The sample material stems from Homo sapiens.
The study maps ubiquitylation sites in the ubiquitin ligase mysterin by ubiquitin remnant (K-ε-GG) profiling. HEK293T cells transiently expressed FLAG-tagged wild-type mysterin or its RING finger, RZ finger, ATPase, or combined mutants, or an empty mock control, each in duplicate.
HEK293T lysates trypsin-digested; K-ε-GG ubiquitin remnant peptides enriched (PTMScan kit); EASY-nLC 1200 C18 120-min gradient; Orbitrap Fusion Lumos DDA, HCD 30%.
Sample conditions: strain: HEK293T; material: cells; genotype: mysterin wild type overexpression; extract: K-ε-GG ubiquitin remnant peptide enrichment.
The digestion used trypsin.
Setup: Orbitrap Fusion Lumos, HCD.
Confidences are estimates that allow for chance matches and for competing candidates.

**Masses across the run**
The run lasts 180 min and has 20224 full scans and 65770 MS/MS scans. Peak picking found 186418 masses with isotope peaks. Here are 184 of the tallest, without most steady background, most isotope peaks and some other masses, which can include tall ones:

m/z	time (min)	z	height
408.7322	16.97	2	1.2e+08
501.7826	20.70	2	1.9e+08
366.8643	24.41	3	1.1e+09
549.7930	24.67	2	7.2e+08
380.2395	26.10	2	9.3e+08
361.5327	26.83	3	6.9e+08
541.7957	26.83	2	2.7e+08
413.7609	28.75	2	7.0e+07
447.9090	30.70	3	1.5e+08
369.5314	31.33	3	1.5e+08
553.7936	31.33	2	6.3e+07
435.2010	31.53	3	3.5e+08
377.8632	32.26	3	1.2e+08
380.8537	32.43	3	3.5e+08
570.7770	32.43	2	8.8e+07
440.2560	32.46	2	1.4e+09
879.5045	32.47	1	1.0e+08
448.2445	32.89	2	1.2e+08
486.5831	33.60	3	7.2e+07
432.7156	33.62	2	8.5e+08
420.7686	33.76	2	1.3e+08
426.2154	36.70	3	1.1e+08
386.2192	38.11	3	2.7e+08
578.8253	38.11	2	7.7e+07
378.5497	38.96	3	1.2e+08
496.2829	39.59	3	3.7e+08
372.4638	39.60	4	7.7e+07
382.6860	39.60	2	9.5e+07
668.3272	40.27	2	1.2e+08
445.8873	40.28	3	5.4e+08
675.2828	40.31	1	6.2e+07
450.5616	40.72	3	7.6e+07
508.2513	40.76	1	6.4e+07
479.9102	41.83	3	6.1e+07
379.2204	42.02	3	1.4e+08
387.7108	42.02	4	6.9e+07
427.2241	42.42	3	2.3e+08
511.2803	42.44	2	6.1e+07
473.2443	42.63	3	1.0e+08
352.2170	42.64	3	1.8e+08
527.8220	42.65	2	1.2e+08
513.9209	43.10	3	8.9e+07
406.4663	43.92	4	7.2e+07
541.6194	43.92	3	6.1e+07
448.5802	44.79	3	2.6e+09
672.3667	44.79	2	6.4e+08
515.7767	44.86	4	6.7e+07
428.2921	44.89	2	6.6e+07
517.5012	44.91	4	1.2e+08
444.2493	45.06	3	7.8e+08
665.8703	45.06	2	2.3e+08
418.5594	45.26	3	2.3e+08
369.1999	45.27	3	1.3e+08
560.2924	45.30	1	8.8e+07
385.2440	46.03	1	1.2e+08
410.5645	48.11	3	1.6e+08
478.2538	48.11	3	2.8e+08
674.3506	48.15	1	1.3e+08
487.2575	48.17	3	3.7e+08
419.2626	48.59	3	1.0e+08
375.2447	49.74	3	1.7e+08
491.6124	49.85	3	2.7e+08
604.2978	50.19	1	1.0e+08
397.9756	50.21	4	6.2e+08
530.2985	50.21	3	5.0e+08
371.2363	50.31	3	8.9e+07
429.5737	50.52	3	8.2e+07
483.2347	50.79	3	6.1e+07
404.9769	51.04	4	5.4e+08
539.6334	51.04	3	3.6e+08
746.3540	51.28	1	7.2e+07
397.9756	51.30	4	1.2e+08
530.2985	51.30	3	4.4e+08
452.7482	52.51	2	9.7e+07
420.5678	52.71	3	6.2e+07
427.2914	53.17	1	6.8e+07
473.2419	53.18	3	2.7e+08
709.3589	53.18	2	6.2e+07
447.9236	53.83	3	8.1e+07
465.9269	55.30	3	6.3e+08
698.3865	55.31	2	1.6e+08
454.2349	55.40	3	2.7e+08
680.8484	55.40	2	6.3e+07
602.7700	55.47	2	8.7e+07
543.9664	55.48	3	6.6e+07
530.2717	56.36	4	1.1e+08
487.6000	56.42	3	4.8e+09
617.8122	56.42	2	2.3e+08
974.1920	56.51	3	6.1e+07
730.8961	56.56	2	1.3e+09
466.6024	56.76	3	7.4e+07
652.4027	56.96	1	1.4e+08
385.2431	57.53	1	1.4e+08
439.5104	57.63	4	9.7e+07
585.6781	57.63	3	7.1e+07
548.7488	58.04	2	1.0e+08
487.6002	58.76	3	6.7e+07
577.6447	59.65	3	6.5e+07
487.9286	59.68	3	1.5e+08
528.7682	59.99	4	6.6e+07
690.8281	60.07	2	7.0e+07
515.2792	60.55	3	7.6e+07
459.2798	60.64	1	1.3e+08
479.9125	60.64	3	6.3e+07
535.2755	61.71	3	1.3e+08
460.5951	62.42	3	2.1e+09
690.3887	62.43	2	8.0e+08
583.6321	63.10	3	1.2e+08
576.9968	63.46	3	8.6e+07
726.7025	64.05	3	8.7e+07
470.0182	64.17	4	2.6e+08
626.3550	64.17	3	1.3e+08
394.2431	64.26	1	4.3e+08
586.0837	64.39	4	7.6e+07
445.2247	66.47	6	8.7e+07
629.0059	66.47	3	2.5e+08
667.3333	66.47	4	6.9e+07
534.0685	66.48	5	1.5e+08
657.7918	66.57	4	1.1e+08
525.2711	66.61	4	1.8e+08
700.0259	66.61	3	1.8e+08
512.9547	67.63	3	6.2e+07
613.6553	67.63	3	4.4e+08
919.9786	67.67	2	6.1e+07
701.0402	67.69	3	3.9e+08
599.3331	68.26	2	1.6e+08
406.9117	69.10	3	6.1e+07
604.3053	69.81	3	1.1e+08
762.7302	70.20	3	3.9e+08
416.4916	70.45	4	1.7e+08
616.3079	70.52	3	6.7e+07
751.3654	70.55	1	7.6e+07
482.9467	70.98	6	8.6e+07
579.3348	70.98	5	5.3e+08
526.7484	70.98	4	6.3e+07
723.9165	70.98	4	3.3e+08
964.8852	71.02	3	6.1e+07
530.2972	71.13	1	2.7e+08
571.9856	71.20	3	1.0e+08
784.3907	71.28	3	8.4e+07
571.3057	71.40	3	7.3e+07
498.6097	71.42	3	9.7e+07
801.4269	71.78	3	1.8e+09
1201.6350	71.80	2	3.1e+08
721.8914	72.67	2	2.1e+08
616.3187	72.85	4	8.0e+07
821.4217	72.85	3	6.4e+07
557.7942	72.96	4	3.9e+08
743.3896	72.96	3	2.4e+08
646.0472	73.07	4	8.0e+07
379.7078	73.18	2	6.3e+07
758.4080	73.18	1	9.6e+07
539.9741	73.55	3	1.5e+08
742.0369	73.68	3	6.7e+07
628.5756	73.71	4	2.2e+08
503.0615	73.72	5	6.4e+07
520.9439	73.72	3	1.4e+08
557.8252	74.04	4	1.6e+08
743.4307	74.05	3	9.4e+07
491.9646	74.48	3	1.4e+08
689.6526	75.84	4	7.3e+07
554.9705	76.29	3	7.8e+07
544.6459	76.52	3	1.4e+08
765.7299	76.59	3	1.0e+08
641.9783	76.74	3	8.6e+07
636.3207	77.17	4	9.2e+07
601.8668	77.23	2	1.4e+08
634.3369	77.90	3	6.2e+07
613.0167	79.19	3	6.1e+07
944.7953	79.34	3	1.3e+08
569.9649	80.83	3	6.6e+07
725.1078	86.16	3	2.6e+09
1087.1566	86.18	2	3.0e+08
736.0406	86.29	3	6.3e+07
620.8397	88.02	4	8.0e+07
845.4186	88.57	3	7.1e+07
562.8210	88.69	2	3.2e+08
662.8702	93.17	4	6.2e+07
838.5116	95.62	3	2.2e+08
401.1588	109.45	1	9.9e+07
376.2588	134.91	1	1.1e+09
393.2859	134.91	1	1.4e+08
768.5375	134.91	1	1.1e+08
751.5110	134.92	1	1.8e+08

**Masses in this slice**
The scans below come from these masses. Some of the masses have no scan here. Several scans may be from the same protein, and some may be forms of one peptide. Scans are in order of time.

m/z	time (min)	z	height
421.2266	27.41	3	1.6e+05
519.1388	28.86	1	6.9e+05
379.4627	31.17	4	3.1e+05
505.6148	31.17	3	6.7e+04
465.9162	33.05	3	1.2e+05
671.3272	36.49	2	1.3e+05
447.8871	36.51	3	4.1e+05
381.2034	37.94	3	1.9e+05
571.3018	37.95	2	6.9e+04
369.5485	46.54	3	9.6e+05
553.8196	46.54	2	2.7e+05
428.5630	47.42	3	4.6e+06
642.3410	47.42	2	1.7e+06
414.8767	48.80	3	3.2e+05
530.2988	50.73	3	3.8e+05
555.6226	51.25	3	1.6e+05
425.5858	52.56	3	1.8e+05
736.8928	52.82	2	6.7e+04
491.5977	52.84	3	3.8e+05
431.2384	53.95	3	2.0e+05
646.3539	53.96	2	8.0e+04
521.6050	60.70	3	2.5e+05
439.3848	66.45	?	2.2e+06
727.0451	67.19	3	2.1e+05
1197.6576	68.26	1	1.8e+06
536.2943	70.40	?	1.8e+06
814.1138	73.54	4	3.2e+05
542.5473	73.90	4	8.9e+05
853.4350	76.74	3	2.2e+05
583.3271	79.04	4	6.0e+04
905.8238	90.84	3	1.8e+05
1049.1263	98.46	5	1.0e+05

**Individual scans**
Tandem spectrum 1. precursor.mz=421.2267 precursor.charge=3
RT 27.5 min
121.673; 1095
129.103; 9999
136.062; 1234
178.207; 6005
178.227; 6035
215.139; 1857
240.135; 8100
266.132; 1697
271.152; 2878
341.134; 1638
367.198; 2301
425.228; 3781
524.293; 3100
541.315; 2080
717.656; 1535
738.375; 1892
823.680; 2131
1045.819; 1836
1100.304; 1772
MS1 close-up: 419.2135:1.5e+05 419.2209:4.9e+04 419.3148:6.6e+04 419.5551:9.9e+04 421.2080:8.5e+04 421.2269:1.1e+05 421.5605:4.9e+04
Top hit: RNPGVK(gg)EGYK
How sure: 90%
Competing matches: none
Source protein: Bifunctional phosphoribosylaminoimidazole carboxylase/phosphoribosylaminoimidazole succinocarboxamide synthetase (PAICS, P22234)
Ion assignments:
y1-H2O: 129.103
b2: 271.152
y3: 367.198
b4: 425.228
b5: 524.293
y5: 738.375

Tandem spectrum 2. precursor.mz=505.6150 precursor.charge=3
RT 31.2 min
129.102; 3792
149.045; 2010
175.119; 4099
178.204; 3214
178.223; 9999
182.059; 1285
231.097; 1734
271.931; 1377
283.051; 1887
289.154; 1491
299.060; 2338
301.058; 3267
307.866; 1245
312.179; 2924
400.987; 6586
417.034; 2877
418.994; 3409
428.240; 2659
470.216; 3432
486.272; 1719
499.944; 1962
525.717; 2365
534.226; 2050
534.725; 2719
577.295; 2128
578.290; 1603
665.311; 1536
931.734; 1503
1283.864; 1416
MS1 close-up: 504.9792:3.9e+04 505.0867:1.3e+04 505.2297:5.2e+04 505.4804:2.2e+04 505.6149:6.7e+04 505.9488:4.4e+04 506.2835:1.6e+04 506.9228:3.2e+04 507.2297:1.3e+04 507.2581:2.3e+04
Top hit: RIESPLK(gg)HQHR
How sure: 90%
Competing matches: none
Source protein: mRNA export factor RAE1 (RAE1, P78406)
Ion assignments:
y1: 175.119
y4++: 289.154
y2: 312.179
b4: 486.272
parent-NH3+++: 499.944
y4: 577.295

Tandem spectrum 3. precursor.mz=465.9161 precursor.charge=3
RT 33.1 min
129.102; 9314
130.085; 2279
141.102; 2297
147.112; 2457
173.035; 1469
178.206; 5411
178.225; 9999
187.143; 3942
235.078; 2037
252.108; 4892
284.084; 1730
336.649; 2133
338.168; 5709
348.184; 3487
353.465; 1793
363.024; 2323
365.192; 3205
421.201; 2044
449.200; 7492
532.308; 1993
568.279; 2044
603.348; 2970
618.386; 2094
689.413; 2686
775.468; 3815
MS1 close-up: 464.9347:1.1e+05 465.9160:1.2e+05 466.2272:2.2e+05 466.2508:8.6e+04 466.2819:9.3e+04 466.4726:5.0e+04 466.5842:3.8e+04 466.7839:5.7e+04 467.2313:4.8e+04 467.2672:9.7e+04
Top hit: NHLEGK(gg)AAISNK
How sure: 99%
Competing matches: none
Source protein: Bifunctional phosphoribosylaminoimidazole carboxylase/phosphoribosylaminoimidazole succinocarboxamide synthetase (PAICS, P22234)
Ion assignments:
y1-H2O: 129.102
y1-NH3: 130.085
y1: 147.112
b2: 252.108
y3: 348.184
b3: 365.192
y5: 532.308
y6: 603.348

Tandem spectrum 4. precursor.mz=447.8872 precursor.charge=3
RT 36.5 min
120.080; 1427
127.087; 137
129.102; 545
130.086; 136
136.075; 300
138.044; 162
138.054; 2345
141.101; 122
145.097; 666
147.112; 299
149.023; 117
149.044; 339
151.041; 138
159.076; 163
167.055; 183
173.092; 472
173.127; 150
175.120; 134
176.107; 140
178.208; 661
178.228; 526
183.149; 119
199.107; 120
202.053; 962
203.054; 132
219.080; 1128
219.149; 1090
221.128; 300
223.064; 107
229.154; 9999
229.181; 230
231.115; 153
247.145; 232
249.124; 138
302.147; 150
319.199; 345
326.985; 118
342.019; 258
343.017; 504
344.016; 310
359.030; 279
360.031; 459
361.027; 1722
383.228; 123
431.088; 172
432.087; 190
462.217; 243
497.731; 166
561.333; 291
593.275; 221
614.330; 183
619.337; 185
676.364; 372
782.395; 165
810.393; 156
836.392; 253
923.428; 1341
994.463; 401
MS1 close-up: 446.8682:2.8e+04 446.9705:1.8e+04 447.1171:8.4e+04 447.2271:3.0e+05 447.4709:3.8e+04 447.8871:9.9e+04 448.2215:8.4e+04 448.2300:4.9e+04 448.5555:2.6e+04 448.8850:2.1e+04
Top hit: VFTASC(cam)DK(gg)TAK
How sure: 99%
Competing matches: none
Source protein: mRNA export factor RAE1 (RAE1, P78406)
Ion assignments:
Imm-F: 120.080
y1-H2O: 129.102
y1-NH3: 130.086
y1: 147.112
a2: 219.149
b2: 247.145
y3: 319.199
y7++: 462.217
y8++: 497.731
y4: 561.333
y5: 676.364
y6: 836.392
y7: 923.428
y8: 994.463

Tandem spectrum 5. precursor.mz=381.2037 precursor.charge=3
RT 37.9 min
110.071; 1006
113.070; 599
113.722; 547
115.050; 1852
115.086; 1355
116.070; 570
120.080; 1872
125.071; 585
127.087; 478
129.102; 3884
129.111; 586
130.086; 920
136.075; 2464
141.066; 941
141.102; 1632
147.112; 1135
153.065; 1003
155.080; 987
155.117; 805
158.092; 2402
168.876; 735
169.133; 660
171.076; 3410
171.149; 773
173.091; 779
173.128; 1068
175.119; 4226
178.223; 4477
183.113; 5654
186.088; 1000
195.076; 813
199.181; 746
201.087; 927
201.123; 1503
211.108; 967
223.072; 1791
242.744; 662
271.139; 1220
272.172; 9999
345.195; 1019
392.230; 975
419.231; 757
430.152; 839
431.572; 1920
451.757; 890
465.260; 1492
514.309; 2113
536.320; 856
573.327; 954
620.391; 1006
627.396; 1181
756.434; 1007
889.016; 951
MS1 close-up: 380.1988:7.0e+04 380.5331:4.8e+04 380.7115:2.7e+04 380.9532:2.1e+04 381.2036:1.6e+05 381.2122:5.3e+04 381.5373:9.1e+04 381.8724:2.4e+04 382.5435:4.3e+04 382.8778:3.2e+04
Top hit: NAAEELK(gg)PR
How sure: 99%
Competing matches: none
Source protein: mRNA export factor RAE1 (RAE1, P78406)
Ion assignments:
a2: 158.092
y1: 175.119
b2: 186.088
y2: 272.172
y3: 514.309
y4: 627.396
y5: 756.434

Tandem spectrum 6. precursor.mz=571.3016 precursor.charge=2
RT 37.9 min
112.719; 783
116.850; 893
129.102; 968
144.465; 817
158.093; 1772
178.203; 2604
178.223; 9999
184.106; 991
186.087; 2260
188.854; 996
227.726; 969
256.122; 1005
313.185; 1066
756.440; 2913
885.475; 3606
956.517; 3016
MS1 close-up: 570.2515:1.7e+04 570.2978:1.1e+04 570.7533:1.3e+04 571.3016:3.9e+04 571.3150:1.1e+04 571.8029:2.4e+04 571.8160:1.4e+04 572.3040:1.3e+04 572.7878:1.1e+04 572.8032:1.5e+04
Top hit: NAAEELK(gg)PR
How sure: 90%
Competing matches: none
Source protein: mRNA export factor RAE1 (RAE1, P78406)
Ion assignments:
a2: 158.093
b2: 186.087
y5: 756.440
y6: 885.475
y7: 956.517

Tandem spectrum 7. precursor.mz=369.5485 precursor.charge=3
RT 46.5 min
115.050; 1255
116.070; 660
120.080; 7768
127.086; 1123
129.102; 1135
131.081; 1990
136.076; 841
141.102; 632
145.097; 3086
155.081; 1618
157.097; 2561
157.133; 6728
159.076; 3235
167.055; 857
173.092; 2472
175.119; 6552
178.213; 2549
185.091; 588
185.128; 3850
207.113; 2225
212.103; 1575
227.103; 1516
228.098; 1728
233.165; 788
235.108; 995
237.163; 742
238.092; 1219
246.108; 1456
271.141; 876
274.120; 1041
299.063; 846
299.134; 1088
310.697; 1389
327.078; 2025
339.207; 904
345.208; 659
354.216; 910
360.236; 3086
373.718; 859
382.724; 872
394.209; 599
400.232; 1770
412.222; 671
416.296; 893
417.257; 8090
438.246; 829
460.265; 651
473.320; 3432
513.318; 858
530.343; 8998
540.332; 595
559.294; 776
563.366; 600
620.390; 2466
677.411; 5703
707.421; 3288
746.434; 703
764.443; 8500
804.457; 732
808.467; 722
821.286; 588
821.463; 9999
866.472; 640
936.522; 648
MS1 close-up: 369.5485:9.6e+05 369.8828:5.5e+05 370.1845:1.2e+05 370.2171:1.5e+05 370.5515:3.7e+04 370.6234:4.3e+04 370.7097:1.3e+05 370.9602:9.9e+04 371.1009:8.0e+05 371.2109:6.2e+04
Top hit: IATGSFLK(gg)R
How sure: 99%
Competing matches: none
Source protein: Bifunctional phosphoribosylaminoimidazole carboxylase/phosphoribosylaminoimidazole succinocarboxamide synthetase (PAICS, P22234)
Ion assignments:
Imm-F: 120.080
int. TG-CO: 131.081
int. AT-CO: 145.097
int. AT-H2O: 155.081
a2: 157.133
int. TG: 159.076
int. AT: 173.092
y1: 175.119
b2: 185.128
int. SF-CO: 207.113
int. TGS-H2O: 228.098
int. SF: 235.108
int. TGS: 246.108
y4++: 339.207
y5-H2O++: 373.718
y5++: 382.724
y2-NH3: 400.232
b5-H2O: 412.222
y2: 417.257
y3-NH3: 513.318
y3: 530.343
b6-H2O: 559.294
y4: 677.411
y5-H2O: 746.434
y5: 764.443
y6: 821.463

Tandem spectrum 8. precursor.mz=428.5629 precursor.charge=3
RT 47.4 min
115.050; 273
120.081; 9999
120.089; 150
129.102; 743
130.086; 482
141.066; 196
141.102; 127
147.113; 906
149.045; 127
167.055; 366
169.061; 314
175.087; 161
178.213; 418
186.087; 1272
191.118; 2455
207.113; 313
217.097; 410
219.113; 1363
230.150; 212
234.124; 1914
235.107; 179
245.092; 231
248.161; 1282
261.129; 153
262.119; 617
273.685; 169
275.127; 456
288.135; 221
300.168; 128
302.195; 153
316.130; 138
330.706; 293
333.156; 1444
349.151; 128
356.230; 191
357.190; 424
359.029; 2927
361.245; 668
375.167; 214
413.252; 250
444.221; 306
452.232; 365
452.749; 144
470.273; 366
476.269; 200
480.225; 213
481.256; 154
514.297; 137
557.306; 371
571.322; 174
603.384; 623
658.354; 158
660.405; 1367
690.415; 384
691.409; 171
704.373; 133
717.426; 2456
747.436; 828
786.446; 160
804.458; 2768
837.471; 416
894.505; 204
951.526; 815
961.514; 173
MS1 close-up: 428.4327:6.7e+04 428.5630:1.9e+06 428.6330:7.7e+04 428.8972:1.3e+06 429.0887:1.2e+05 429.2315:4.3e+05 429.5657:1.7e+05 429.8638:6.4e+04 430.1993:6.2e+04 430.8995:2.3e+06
Top hit: FANFSGGK(gg)ITK
How sure: 99%
Competing matches: none
Source protein: Ubiquitin carboxyl-terminal hydrolase 36 (USP36, Q9P275)
Ion assignments:
int. GG: 115.050
Imm-F: 120.081
y1-H2O: 129.102
y1-NH3: 130.086
y1: 147.113
int. AN: 186.087
a2: 191.118
int. FS-CO: 207.113
int. FS-H2O: 217.097
b2: 219.113
y2-H2O: 230.150
int. NF-CO: 234.124
int. FS: 235.107
y2: 248.161
int. NF: 262.119
int. GK(gg): 300.168
y4++: 302.195
b3-NH3: 316.130
y5++: 330.706
b3: 333.156
int. NFS: 349.151
int. K(gg)I: 356.230
int. GGK(gg): 357.190
y3: 361.245
int. GK(gg)I: 413.252
int. SGGK(gg): 444.221
a4: 452.232
int. GGK(gg)I: 470.273
y8++: 476.269
b4: 480.225
int. GK(gg)IT: 514.297
y4: 603.384
y5: 660.405
y6: 717.426
y7-H2O: 786.446
y7: 804.458
y8: 951.526

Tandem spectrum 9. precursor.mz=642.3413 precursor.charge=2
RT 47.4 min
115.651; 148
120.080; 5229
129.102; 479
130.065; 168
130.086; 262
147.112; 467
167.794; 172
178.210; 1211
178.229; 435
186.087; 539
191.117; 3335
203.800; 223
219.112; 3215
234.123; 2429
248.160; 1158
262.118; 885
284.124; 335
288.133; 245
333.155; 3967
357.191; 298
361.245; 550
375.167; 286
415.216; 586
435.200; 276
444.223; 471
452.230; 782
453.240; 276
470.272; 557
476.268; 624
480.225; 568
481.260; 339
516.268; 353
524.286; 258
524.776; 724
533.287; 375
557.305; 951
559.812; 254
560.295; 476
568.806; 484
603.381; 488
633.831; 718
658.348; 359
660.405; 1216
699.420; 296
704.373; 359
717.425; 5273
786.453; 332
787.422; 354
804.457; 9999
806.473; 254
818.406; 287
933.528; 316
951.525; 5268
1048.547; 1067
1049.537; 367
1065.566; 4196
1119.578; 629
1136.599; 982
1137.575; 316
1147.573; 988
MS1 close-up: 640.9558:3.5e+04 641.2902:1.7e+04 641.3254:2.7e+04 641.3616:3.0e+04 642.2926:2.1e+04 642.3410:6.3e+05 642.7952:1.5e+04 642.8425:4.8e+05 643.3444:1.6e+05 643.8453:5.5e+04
The same neutral mass as scan 8, at another charge and at about the same time. Shared peaks include that scan's y2, y3, y4, y5, y6, y7, y8 and y8++.
Top hit: FANFSGGK(gg)ITK
How sure: 99%
Competing matches: none
Source protein: Ubiquitin carboxyl-terminal hydrolase 36 (USP36, Q9P275)
Ion assignments:
Imm-F: 120.080
y1-H2O: 129.102
y1-NH3: 130.086
y1: 147.112
int. AN: 186.087
a2: 191.117
b2: 219.112
int. NF-CO: 234.123
y2: 248.160
int. NF: 262.118
b3: 333.155
int. GGK(gg): 357.191
y3: 361.245
int. SGGK(gg): 444.223
a4: 452.230
int. GGK(gg)I: 470.272
y8++: 476.268
b4: 480.225
y9-H2O++: 524.286
y9-NH3++: 524.776
y9++: 533.287
y10-NH3++: 560.295
y10++: 568.806
y4: 603.381
parent-NH3++: 633.831
y5: 660.405
y6-H2O: 699.420
y6: 717.425
y7-H2O: 786.453
y7-NH3: 787.422
y7: 804.457
y8: 951.525
y9-NH3: 1048.547
y9: 1065.566
y10: 1136.599
b10: 1137.575

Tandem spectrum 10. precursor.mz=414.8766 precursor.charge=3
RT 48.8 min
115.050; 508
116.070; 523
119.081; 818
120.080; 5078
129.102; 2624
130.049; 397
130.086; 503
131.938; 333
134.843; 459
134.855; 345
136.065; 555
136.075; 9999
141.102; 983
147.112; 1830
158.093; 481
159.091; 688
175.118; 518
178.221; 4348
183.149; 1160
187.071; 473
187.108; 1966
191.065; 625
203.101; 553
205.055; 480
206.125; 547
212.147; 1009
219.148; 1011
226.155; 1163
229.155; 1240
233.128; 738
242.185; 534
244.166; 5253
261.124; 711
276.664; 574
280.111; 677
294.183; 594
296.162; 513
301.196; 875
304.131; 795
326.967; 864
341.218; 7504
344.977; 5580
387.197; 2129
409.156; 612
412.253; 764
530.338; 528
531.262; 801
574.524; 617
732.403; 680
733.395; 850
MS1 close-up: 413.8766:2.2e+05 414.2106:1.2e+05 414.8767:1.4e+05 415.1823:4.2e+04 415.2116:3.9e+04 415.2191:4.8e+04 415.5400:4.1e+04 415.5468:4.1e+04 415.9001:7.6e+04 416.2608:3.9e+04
Top hit: EGYK(gg)FYPPK
How sure: 40%
Competing matches: none
Source protein: Bifunctional phosphoribosylaminoimidazole carboxylase/phosphoribosylaminoimidazole succinocarboxamide synthetase (PAICS, P22234), if the peptide is right
Ion assignments:
Imm-F: 120.080
y1-H2O: 129.102
y1-NH3: 130.086
Imm-Y: 136.075
y1: 147.112
b2: 187.071
y2-H2O: 226.155
int. YP-CO: 233.128
y2: 244.166
int. YP: 261.124
y3: 341.218

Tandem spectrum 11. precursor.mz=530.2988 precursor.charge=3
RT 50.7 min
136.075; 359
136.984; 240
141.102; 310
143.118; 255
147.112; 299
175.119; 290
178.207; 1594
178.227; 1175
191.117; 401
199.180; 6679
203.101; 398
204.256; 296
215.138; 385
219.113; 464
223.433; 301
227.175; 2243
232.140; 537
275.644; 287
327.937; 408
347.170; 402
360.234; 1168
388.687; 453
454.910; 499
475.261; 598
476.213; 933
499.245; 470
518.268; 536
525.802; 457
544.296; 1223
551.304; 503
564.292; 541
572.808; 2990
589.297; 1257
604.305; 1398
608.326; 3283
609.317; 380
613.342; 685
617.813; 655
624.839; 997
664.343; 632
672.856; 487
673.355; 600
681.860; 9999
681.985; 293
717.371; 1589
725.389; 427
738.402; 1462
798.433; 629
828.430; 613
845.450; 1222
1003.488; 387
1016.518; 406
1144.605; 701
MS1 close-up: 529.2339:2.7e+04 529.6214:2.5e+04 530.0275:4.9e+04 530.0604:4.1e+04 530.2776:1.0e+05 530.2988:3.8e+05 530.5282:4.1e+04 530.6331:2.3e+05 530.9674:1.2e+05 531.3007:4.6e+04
Top hit: unassigned

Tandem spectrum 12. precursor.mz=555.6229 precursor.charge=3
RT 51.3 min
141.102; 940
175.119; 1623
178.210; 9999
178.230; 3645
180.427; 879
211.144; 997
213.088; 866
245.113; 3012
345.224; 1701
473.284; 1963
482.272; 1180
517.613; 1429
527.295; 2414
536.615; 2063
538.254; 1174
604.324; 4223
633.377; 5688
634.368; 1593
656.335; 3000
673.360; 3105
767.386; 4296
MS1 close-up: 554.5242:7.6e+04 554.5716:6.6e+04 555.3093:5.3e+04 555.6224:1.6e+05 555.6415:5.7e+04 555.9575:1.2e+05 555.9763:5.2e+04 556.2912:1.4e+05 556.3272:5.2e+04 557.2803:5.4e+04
Top hit: REQLEK(gg)YMQAVR
How sure: 99%
Competing matches: none
Source protein: Sorting nexin-17 (SNX17, Q15036)
Ion assignments:
y1: 175.119
y3: 345.224
y4: 473.284
b4: 527.295
y5: 604.324
b5: 656.335
y6: 767.386

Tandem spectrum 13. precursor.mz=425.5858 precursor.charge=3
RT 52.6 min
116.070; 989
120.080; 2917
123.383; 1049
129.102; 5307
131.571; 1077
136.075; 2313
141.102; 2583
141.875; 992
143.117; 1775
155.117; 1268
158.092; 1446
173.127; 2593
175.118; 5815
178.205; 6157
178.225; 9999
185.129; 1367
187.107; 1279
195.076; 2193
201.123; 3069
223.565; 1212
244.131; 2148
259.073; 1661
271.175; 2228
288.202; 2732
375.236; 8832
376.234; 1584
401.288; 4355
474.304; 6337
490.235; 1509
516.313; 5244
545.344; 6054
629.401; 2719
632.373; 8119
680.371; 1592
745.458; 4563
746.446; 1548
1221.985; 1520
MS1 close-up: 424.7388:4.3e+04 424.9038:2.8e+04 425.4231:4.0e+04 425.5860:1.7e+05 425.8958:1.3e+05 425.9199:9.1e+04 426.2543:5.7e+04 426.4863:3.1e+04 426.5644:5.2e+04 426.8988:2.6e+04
Top hit: LSSK(gg)LSAVSLR
How sure: 99%
Competing matches: none
Source protein: Sorting nexin-17 (SNX17, Q15036)
Ion assignments:
y1-NH3: 158.092
a2: 173.127
y1: 175.118
int. VS: 187.107
b2: 201.123
y2-NH3: 271.175
y2: 288.202
y3: 375.236
y4: 474.304
y5: 545.344
y6: 632.373
y7: 745.458

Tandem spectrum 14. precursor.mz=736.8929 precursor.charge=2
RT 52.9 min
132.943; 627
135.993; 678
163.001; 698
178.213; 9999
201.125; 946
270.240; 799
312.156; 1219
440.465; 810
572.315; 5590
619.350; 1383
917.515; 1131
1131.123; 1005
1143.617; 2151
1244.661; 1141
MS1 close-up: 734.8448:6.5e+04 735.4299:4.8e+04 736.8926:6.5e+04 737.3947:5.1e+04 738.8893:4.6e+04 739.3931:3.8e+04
Top hit: EVTPEGLQMVK(gg)K
How sure: 85%
Competing matches: none
Source protein: Bifunctional phosphoribosylaminoimidazole carboxylase/phosphoribosylaminoimidazole succinocarboxamide synthetase (PAICS, P22234)
Ion assignments:
a2: 201.125
b3-H2O: 312.156
y9++: 572.315
y4: 619.350
y7: 917.515
y9: 1143.617
y10: 1244.661

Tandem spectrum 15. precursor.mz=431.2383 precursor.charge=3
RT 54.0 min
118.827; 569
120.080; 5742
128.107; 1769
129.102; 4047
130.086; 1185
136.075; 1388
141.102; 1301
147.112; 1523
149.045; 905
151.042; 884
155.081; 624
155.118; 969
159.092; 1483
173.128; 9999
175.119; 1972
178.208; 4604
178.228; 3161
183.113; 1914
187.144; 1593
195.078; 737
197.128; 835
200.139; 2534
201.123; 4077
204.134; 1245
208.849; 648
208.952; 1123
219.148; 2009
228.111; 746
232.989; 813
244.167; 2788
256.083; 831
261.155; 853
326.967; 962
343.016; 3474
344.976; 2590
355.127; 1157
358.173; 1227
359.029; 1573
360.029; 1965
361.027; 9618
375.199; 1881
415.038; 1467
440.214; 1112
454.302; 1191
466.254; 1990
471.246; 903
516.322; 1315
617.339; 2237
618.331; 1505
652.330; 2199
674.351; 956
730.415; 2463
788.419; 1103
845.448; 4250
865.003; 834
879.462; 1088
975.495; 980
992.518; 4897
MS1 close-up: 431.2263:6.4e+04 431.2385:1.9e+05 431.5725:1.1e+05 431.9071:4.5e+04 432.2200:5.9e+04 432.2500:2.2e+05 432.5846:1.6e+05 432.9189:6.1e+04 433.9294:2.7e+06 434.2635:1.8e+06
Top hit: VTVFDLK(gg)NNK
How sure: 99%
Competing matches: none
Source protein: Periodic tryptophan protein 2 homolog (PWP2, Q15269)
Ion assignments:
Imm-F: 120.080
y1-H2O: 129.102
y1-NH3: 130.086
y1: 147.112
a2: 173.128
b2-H2O: 183.113
b2: 201.123
y2: 261.155
y3-NH3: 358.173
y3: 375.199
y4: 617.339
y5: 730.415
y6: 845.448
y7-NH3: 975.495
y7: 992.518

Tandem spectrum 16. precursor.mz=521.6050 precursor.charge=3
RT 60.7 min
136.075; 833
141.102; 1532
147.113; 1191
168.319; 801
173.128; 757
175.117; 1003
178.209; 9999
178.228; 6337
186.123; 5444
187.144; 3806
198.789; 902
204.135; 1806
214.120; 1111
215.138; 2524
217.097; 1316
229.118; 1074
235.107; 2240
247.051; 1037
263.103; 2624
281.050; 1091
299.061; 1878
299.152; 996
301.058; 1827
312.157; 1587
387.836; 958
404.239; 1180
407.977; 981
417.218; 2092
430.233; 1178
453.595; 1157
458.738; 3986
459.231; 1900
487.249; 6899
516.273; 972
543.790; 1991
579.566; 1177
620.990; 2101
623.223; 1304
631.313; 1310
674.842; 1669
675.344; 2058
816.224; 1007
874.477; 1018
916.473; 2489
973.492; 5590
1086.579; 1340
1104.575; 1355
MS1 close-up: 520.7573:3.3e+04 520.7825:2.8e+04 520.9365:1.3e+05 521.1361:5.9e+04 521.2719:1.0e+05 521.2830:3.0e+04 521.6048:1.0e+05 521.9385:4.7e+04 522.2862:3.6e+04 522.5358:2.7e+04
Top hit: FDITIGPK(gg)QNMGK
How sure: 95%
Competing matches: none
Source protein: AP-3 complex subunit mu-1 (AP3M1, Q9Y2T2)
Ion assignments:
y1: 147.113
y2-H2O: 186.123
y2: 204.135
a2: 235.107
b2: 263.103
y7++: 458.738
b4-H2O: 459.231
y8++: 487.249
y9++: 543.790
y7: 916.473
y8: 973.492
y9: 1086.579

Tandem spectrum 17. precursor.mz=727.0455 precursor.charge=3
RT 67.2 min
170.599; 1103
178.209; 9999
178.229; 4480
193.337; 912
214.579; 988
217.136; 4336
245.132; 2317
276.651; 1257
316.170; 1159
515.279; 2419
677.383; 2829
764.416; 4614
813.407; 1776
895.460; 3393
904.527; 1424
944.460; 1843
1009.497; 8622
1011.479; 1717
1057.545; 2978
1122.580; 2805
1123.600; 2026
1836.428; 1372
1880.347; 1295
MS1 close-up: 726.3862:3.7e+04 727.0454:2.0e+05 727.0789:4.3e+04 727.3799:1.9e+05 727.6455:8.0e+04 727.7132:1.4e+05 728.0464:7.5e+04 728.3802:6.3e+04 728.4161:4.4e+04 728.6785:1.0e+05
Top hit: MLAQK(gg)SGNIINMSSVASSVK
How sure: 90%
Competing matches: none
Source protein: Dehydrogenase/reductase SDR family member 6 (BDH2, Q9BUT1)
Ion assignments:
a2: 217.136
b2: 245.132
b3: 316.170
y7: 677.383
y8: 764.416
y9: 895.460
b8: 944.460
y10: 1009.497
b9: 1057.545
y11: 1122.580

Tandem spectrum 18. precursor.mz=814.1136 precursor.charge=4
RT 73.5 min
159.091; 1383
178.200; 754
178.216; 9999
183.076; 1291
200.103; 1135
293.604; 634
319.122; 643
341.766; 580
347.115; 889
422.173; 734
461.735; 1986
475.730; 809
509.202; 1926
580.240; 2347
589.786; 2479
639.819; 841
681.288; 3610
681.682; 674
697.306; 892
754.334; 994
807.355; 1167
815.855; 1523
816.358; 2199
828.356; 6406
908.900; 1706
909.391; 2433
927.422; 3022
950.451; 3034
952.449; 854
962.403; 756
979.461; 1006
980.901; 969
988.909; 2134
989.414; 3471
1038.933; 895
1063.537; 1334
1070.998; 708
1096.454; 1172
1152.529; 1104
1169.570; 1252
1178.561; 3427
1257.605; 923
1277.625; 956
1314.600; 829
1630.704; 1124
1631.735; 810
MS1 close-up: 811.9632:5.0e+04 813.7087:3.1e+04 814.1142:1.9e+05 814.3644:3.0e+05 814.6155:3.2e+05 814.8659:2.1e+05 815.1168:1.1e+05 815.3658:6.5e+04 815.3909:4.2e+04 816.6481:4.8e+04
Top hit: AQQMHTGPVLDVC(cam)WSDDGSK(gg)VFTASC(cam)DK
How sure: 99%
Competing matches: none
Source protein: mRNA export factor RAE1 (RAE1, P78406)
Ion assignments:
Imm-W: 159.091
b2-NH3: 183.076
b2: 200.103
int. C(cam)W-CO: 319.122
int. C(cam)W: 347.115
y3: 422.173
b9++: 475.730
y4: 509.202
y5: 580.240
b11++: 589.786
y6: 681.288
b6: 697.306
b7: 754.334
y14++: 815.855
y14++ 13C: 816.358
y7: 828.356
y15++: 908.900
y8: 927.422
b9: 950.451
b17-NH3++: 962.403
y16++: 988.909
y16++ 13C: 989.414
b10: 1063.537
y9-NH3: 1152.529
y9: 1169.570
b11: 1178.561
b12: 1277.625
y14: 1630.704

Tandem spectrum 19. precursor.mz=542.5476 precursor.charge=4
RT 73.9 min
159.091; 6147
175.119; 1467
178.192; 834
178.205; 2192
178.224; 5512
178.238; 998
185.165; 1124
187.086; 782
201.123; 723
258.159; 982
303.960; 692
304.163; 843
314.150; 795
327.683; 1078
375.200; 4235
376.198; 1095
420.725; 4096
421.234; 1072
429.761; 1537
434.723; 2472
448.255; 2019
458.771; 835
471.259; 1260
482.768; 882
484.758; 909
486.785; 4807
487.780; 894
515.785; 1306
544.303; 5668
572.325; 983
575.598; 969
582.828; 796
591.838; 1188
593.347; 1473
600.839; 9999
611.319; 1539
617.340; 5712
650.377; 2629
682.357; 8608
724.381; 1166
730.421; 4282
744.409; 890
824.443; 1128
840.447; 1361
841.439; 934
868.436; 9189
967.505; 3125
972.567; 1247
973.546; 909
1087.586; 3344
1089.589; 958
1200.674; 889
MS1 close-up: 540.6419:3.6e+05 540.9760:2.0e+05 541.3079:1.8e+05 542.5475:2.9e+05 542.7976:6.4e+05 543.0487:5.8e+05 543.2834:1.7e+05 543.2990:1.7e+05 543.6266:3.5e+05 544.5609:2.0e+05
Top hit: (pyro)-QGGELVITSVK(gg)RWQKGQR
How sure: 70%
Competing matches: (pyro)-QGGELVITSVKRWQK(gg)GQR - 15%
The site of the modification is ambiguous.
Source protein: Secreted frizzled-related protein 2 (SFRP2, Q96HF1)
Ion assignments (first sequence):
Imm-W: 159.091
y1: 175.119
y4-NH3: 471.259
y8++: 600.839
y9++: 650.377
y11++: 744.409
b14++: 840.447
b9: 868.436
b10: 967.505
y8: 1200.674

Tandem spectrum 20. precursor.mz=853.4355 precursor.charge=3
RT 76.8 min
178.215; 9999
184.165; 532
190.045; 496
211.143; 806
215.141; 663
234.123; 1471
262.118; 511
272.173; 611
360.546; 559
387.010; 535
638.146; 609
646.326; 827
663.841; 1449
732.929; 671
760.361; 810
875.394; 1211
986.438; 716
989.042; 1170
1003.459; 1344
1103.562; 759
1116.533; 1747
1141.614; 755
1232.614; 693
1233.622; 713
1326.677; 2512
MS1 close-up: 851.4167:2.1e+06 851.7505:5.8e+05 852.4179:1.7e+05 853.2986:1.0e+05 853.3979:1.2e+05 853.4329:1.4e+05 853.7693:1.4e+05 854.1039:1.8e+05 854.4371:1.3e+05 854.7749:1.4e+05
Top hit: NFLSK(gg)TVQAEPLIQDNPEC(cam)LK
How sure: 90%
Competing matches: none
Source protein: Kelch-like protein 7 (KLHL7, Q8IXQ5)
Ion assignments:
int. PL: 211.143
a2: 234.123
b2: 262.118
y5: 646.326
y11++: 663.841
y6: 760.361
y7: 875.394
y8-NH3: 986.438
y8: 1003.459
y9: 1116.533
b10: 1232.614
b10 13C: 1233.622
y11: 1326.677

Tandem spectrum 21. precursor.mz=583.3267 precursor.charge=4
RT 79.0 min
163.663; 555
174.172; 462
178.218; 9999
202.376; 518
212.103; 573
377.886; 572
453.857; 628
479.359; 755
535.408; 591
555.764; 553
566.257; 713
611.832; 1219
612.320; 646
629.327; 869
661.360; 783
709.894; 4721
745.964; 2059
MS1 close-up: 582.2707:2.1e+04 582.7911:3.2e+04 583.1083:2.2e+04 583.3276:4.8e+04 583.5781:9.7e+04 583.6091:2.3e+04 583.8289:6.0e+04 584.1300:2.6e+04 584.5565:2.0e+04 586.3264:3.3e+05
Top hit: VSSQNLVAIPVYVK(gg)HSISFK
How sure: 50%
Competing matches: VSSQNLVAIPVYVKHSISFK(gg) - 10%
The site of the modification is ambiguous.
Source protein: AP-3 complex subunit mu-1 (AP3M1, Q9Y2T2), if the peptide is right
Ion assignments (first sequence):
y9++: 611.832
b6: 629.327
y10++: 661.360
y11++: 709.894

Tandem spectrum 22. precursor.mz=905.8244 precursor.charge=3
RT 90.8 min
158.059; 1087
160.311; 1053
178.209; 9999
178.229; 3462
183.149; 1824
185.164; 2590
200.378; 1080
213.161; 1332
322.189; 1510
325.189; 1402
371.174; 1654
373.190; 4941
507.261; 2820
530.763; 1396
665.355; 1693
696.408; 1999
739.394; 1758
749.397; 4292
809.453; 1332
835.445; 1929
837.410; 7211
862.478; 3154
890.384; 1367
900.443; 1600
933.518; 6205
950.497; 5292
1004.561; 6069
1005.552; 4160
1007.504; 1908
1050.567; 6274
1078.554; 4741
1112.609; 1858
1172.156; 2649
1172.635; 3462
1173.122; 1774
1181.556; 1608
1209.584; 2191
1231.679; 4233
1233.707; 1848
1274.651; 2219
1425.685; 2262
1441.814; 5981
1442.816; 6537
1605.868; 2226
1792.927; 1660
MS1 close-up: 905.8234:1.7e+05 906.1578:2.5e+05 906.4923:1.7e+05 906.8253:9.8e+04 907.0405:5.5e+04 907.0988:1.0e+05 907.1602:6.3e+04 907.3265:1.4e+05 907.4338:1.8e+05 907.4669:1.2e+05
Top hit: VLC(cam)PIIQTADYPINLAAIK(gg)MQTK
How sure: 90%
Competing matches: none
Source protein: CLIP-associating protein 1 (CLASP1, Q7Z460) (or a close relative)
Ion assignments:
a2: 185.164
b2: 213.161
int. PIN: 325.189
int. LC(cam)P: 371.174
b3: 373.190
y4: 507.261
b6: 696.408
y5: 749.397
y6: 862.478
y7: 933.518
y8: 1004.561
y20++: 1172.156
y10: 1231.679
b11: 1274.651
y12: 1441.814
y12 13C: 1442.816

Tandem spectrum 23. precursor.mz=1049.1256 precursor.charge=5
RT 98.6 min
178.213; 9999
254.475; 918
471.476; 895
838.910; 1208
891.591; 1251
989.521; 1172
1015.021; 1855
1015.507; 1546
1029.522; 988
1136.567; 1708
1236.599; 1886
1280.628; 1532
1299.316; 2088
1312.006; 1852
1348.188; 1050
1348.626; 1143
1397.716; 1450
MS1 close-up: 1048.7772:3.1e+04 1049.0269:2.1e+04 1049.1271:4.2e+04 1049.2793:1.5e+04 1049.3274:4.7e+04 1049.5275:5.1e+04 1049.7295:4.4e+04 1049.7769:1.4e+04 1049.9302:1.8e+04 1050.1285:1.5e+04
Top hit: unknown

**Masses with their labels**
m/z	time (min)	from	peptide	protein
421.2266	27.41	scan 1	RNPGVK(gg)EGYK	PAICS
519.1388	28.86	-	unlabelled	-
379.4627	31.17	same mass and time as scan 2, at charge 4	RIESPLK(gg)HQHR	RAE1
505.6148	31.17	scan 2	RIESPLK(gg)HQHR	RAE1
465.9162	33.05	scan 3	NHLEGK(gg)AAISNK	PAICS
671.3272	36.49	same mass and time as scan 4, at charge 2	VFTASC(cam)DK(gg)TAK	RAE1
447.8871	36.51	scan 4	VFTASC(cam)DK(gg)TAK	RAE1
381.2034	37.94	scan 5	NAAEELK(gg)PR	RAE1
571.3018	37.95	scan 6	NAAEELK(gg)PR	RAE1
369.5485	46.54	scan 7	IATGSFLK(gg)R	PAICS
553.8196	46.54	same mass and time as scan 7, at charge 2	IATGSFLK(gg)R	PAICS
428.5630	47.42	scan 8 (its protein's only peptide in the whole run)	FANFSGGK(gg)ITK	USP36 (rests on one peptide)
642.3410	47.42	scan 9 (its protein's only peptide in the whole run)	FANFSGGK(gg)ITK	USP36 (rests on one peptide)
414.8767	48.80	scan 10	EGYK(gg)FYPPK (only a guess)	PAICS, if the peptide is right
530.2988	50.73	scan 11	unlabelled	-
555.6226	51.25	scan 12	REQLEK(gg)YMQAVR	SNX17
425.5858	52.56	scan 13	LSSK(gg)LSAVSLR	SNX17
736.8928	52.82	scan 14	EVTPEGLQMVK(gg)K	PAICS
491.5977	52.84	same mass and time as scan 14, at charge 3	EVTPEGLQMVK(gg)K	PAICS
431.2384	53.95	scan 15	VTVFDLK(gg)NNK	PWP2
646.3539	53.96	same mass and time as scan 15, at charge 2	VTVFDLK(gg)NNK	PWP2
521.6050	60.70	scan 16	FDITIGPK(gg)QNMGK	AP3M1
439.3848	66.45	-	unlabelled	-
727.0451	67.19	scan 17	MLAQK(gg)SGNIINMSSVASSVK	BDH2
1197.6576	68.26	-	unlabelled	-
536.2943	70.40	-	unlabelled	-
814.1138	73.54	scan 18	AQQMHTGPVLDVC(cam)WSDDGSK(gg)VFTASC(cam)DK	RAE1
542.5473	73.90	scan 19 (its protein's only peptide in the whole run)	(pyro)-QGGELVITSVK(gg)RWQKGQR (site uncertain)	SFRP2 (rests on one peptide)
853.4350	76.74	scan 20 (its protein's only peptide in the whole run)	NFLSK(gg)TVQAEPLIQDNPEC(cam)LK	KLHL7 (rests on one peptide)
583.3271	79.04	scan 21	VSSQNLVAIPVYVK(gg)HSISFK (only a guess)	AP3M1, if the peptide is right
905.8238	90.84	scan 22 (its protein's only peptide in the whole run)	VLC(cam)PIIQTADYPINLAAIK(gg)MQTK	CLASP1 (or a close relative) (rests on one peptide)
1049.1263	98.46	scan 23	unlabelled	-

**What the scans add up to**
- Scans 1, 3, 7 and 14: 4 peptides of Bifunctional phosphoribosylaminoimidazole carboxylase/phosphoribosylaminoimidazole succinocarboxamide synthetase (PAICS, P22234). These scans cover residues 48-59, 103-120 and 236-247 of its 425 residues. Scan 10 may belong here too.
- Scans 2, 4, 5, 6 and 18: 4 peptides of mRNA export factor RAE1 (RAE1, P78406). These scans cover residues 81-111, 206-216 and 357-365 of its 368 residues.
- Scans 12 and 13: 2 peptides of Sorting nexin-17 (SNX17, Q15036). These scans cover residues 76-87 and 432-442 of its 470 residues.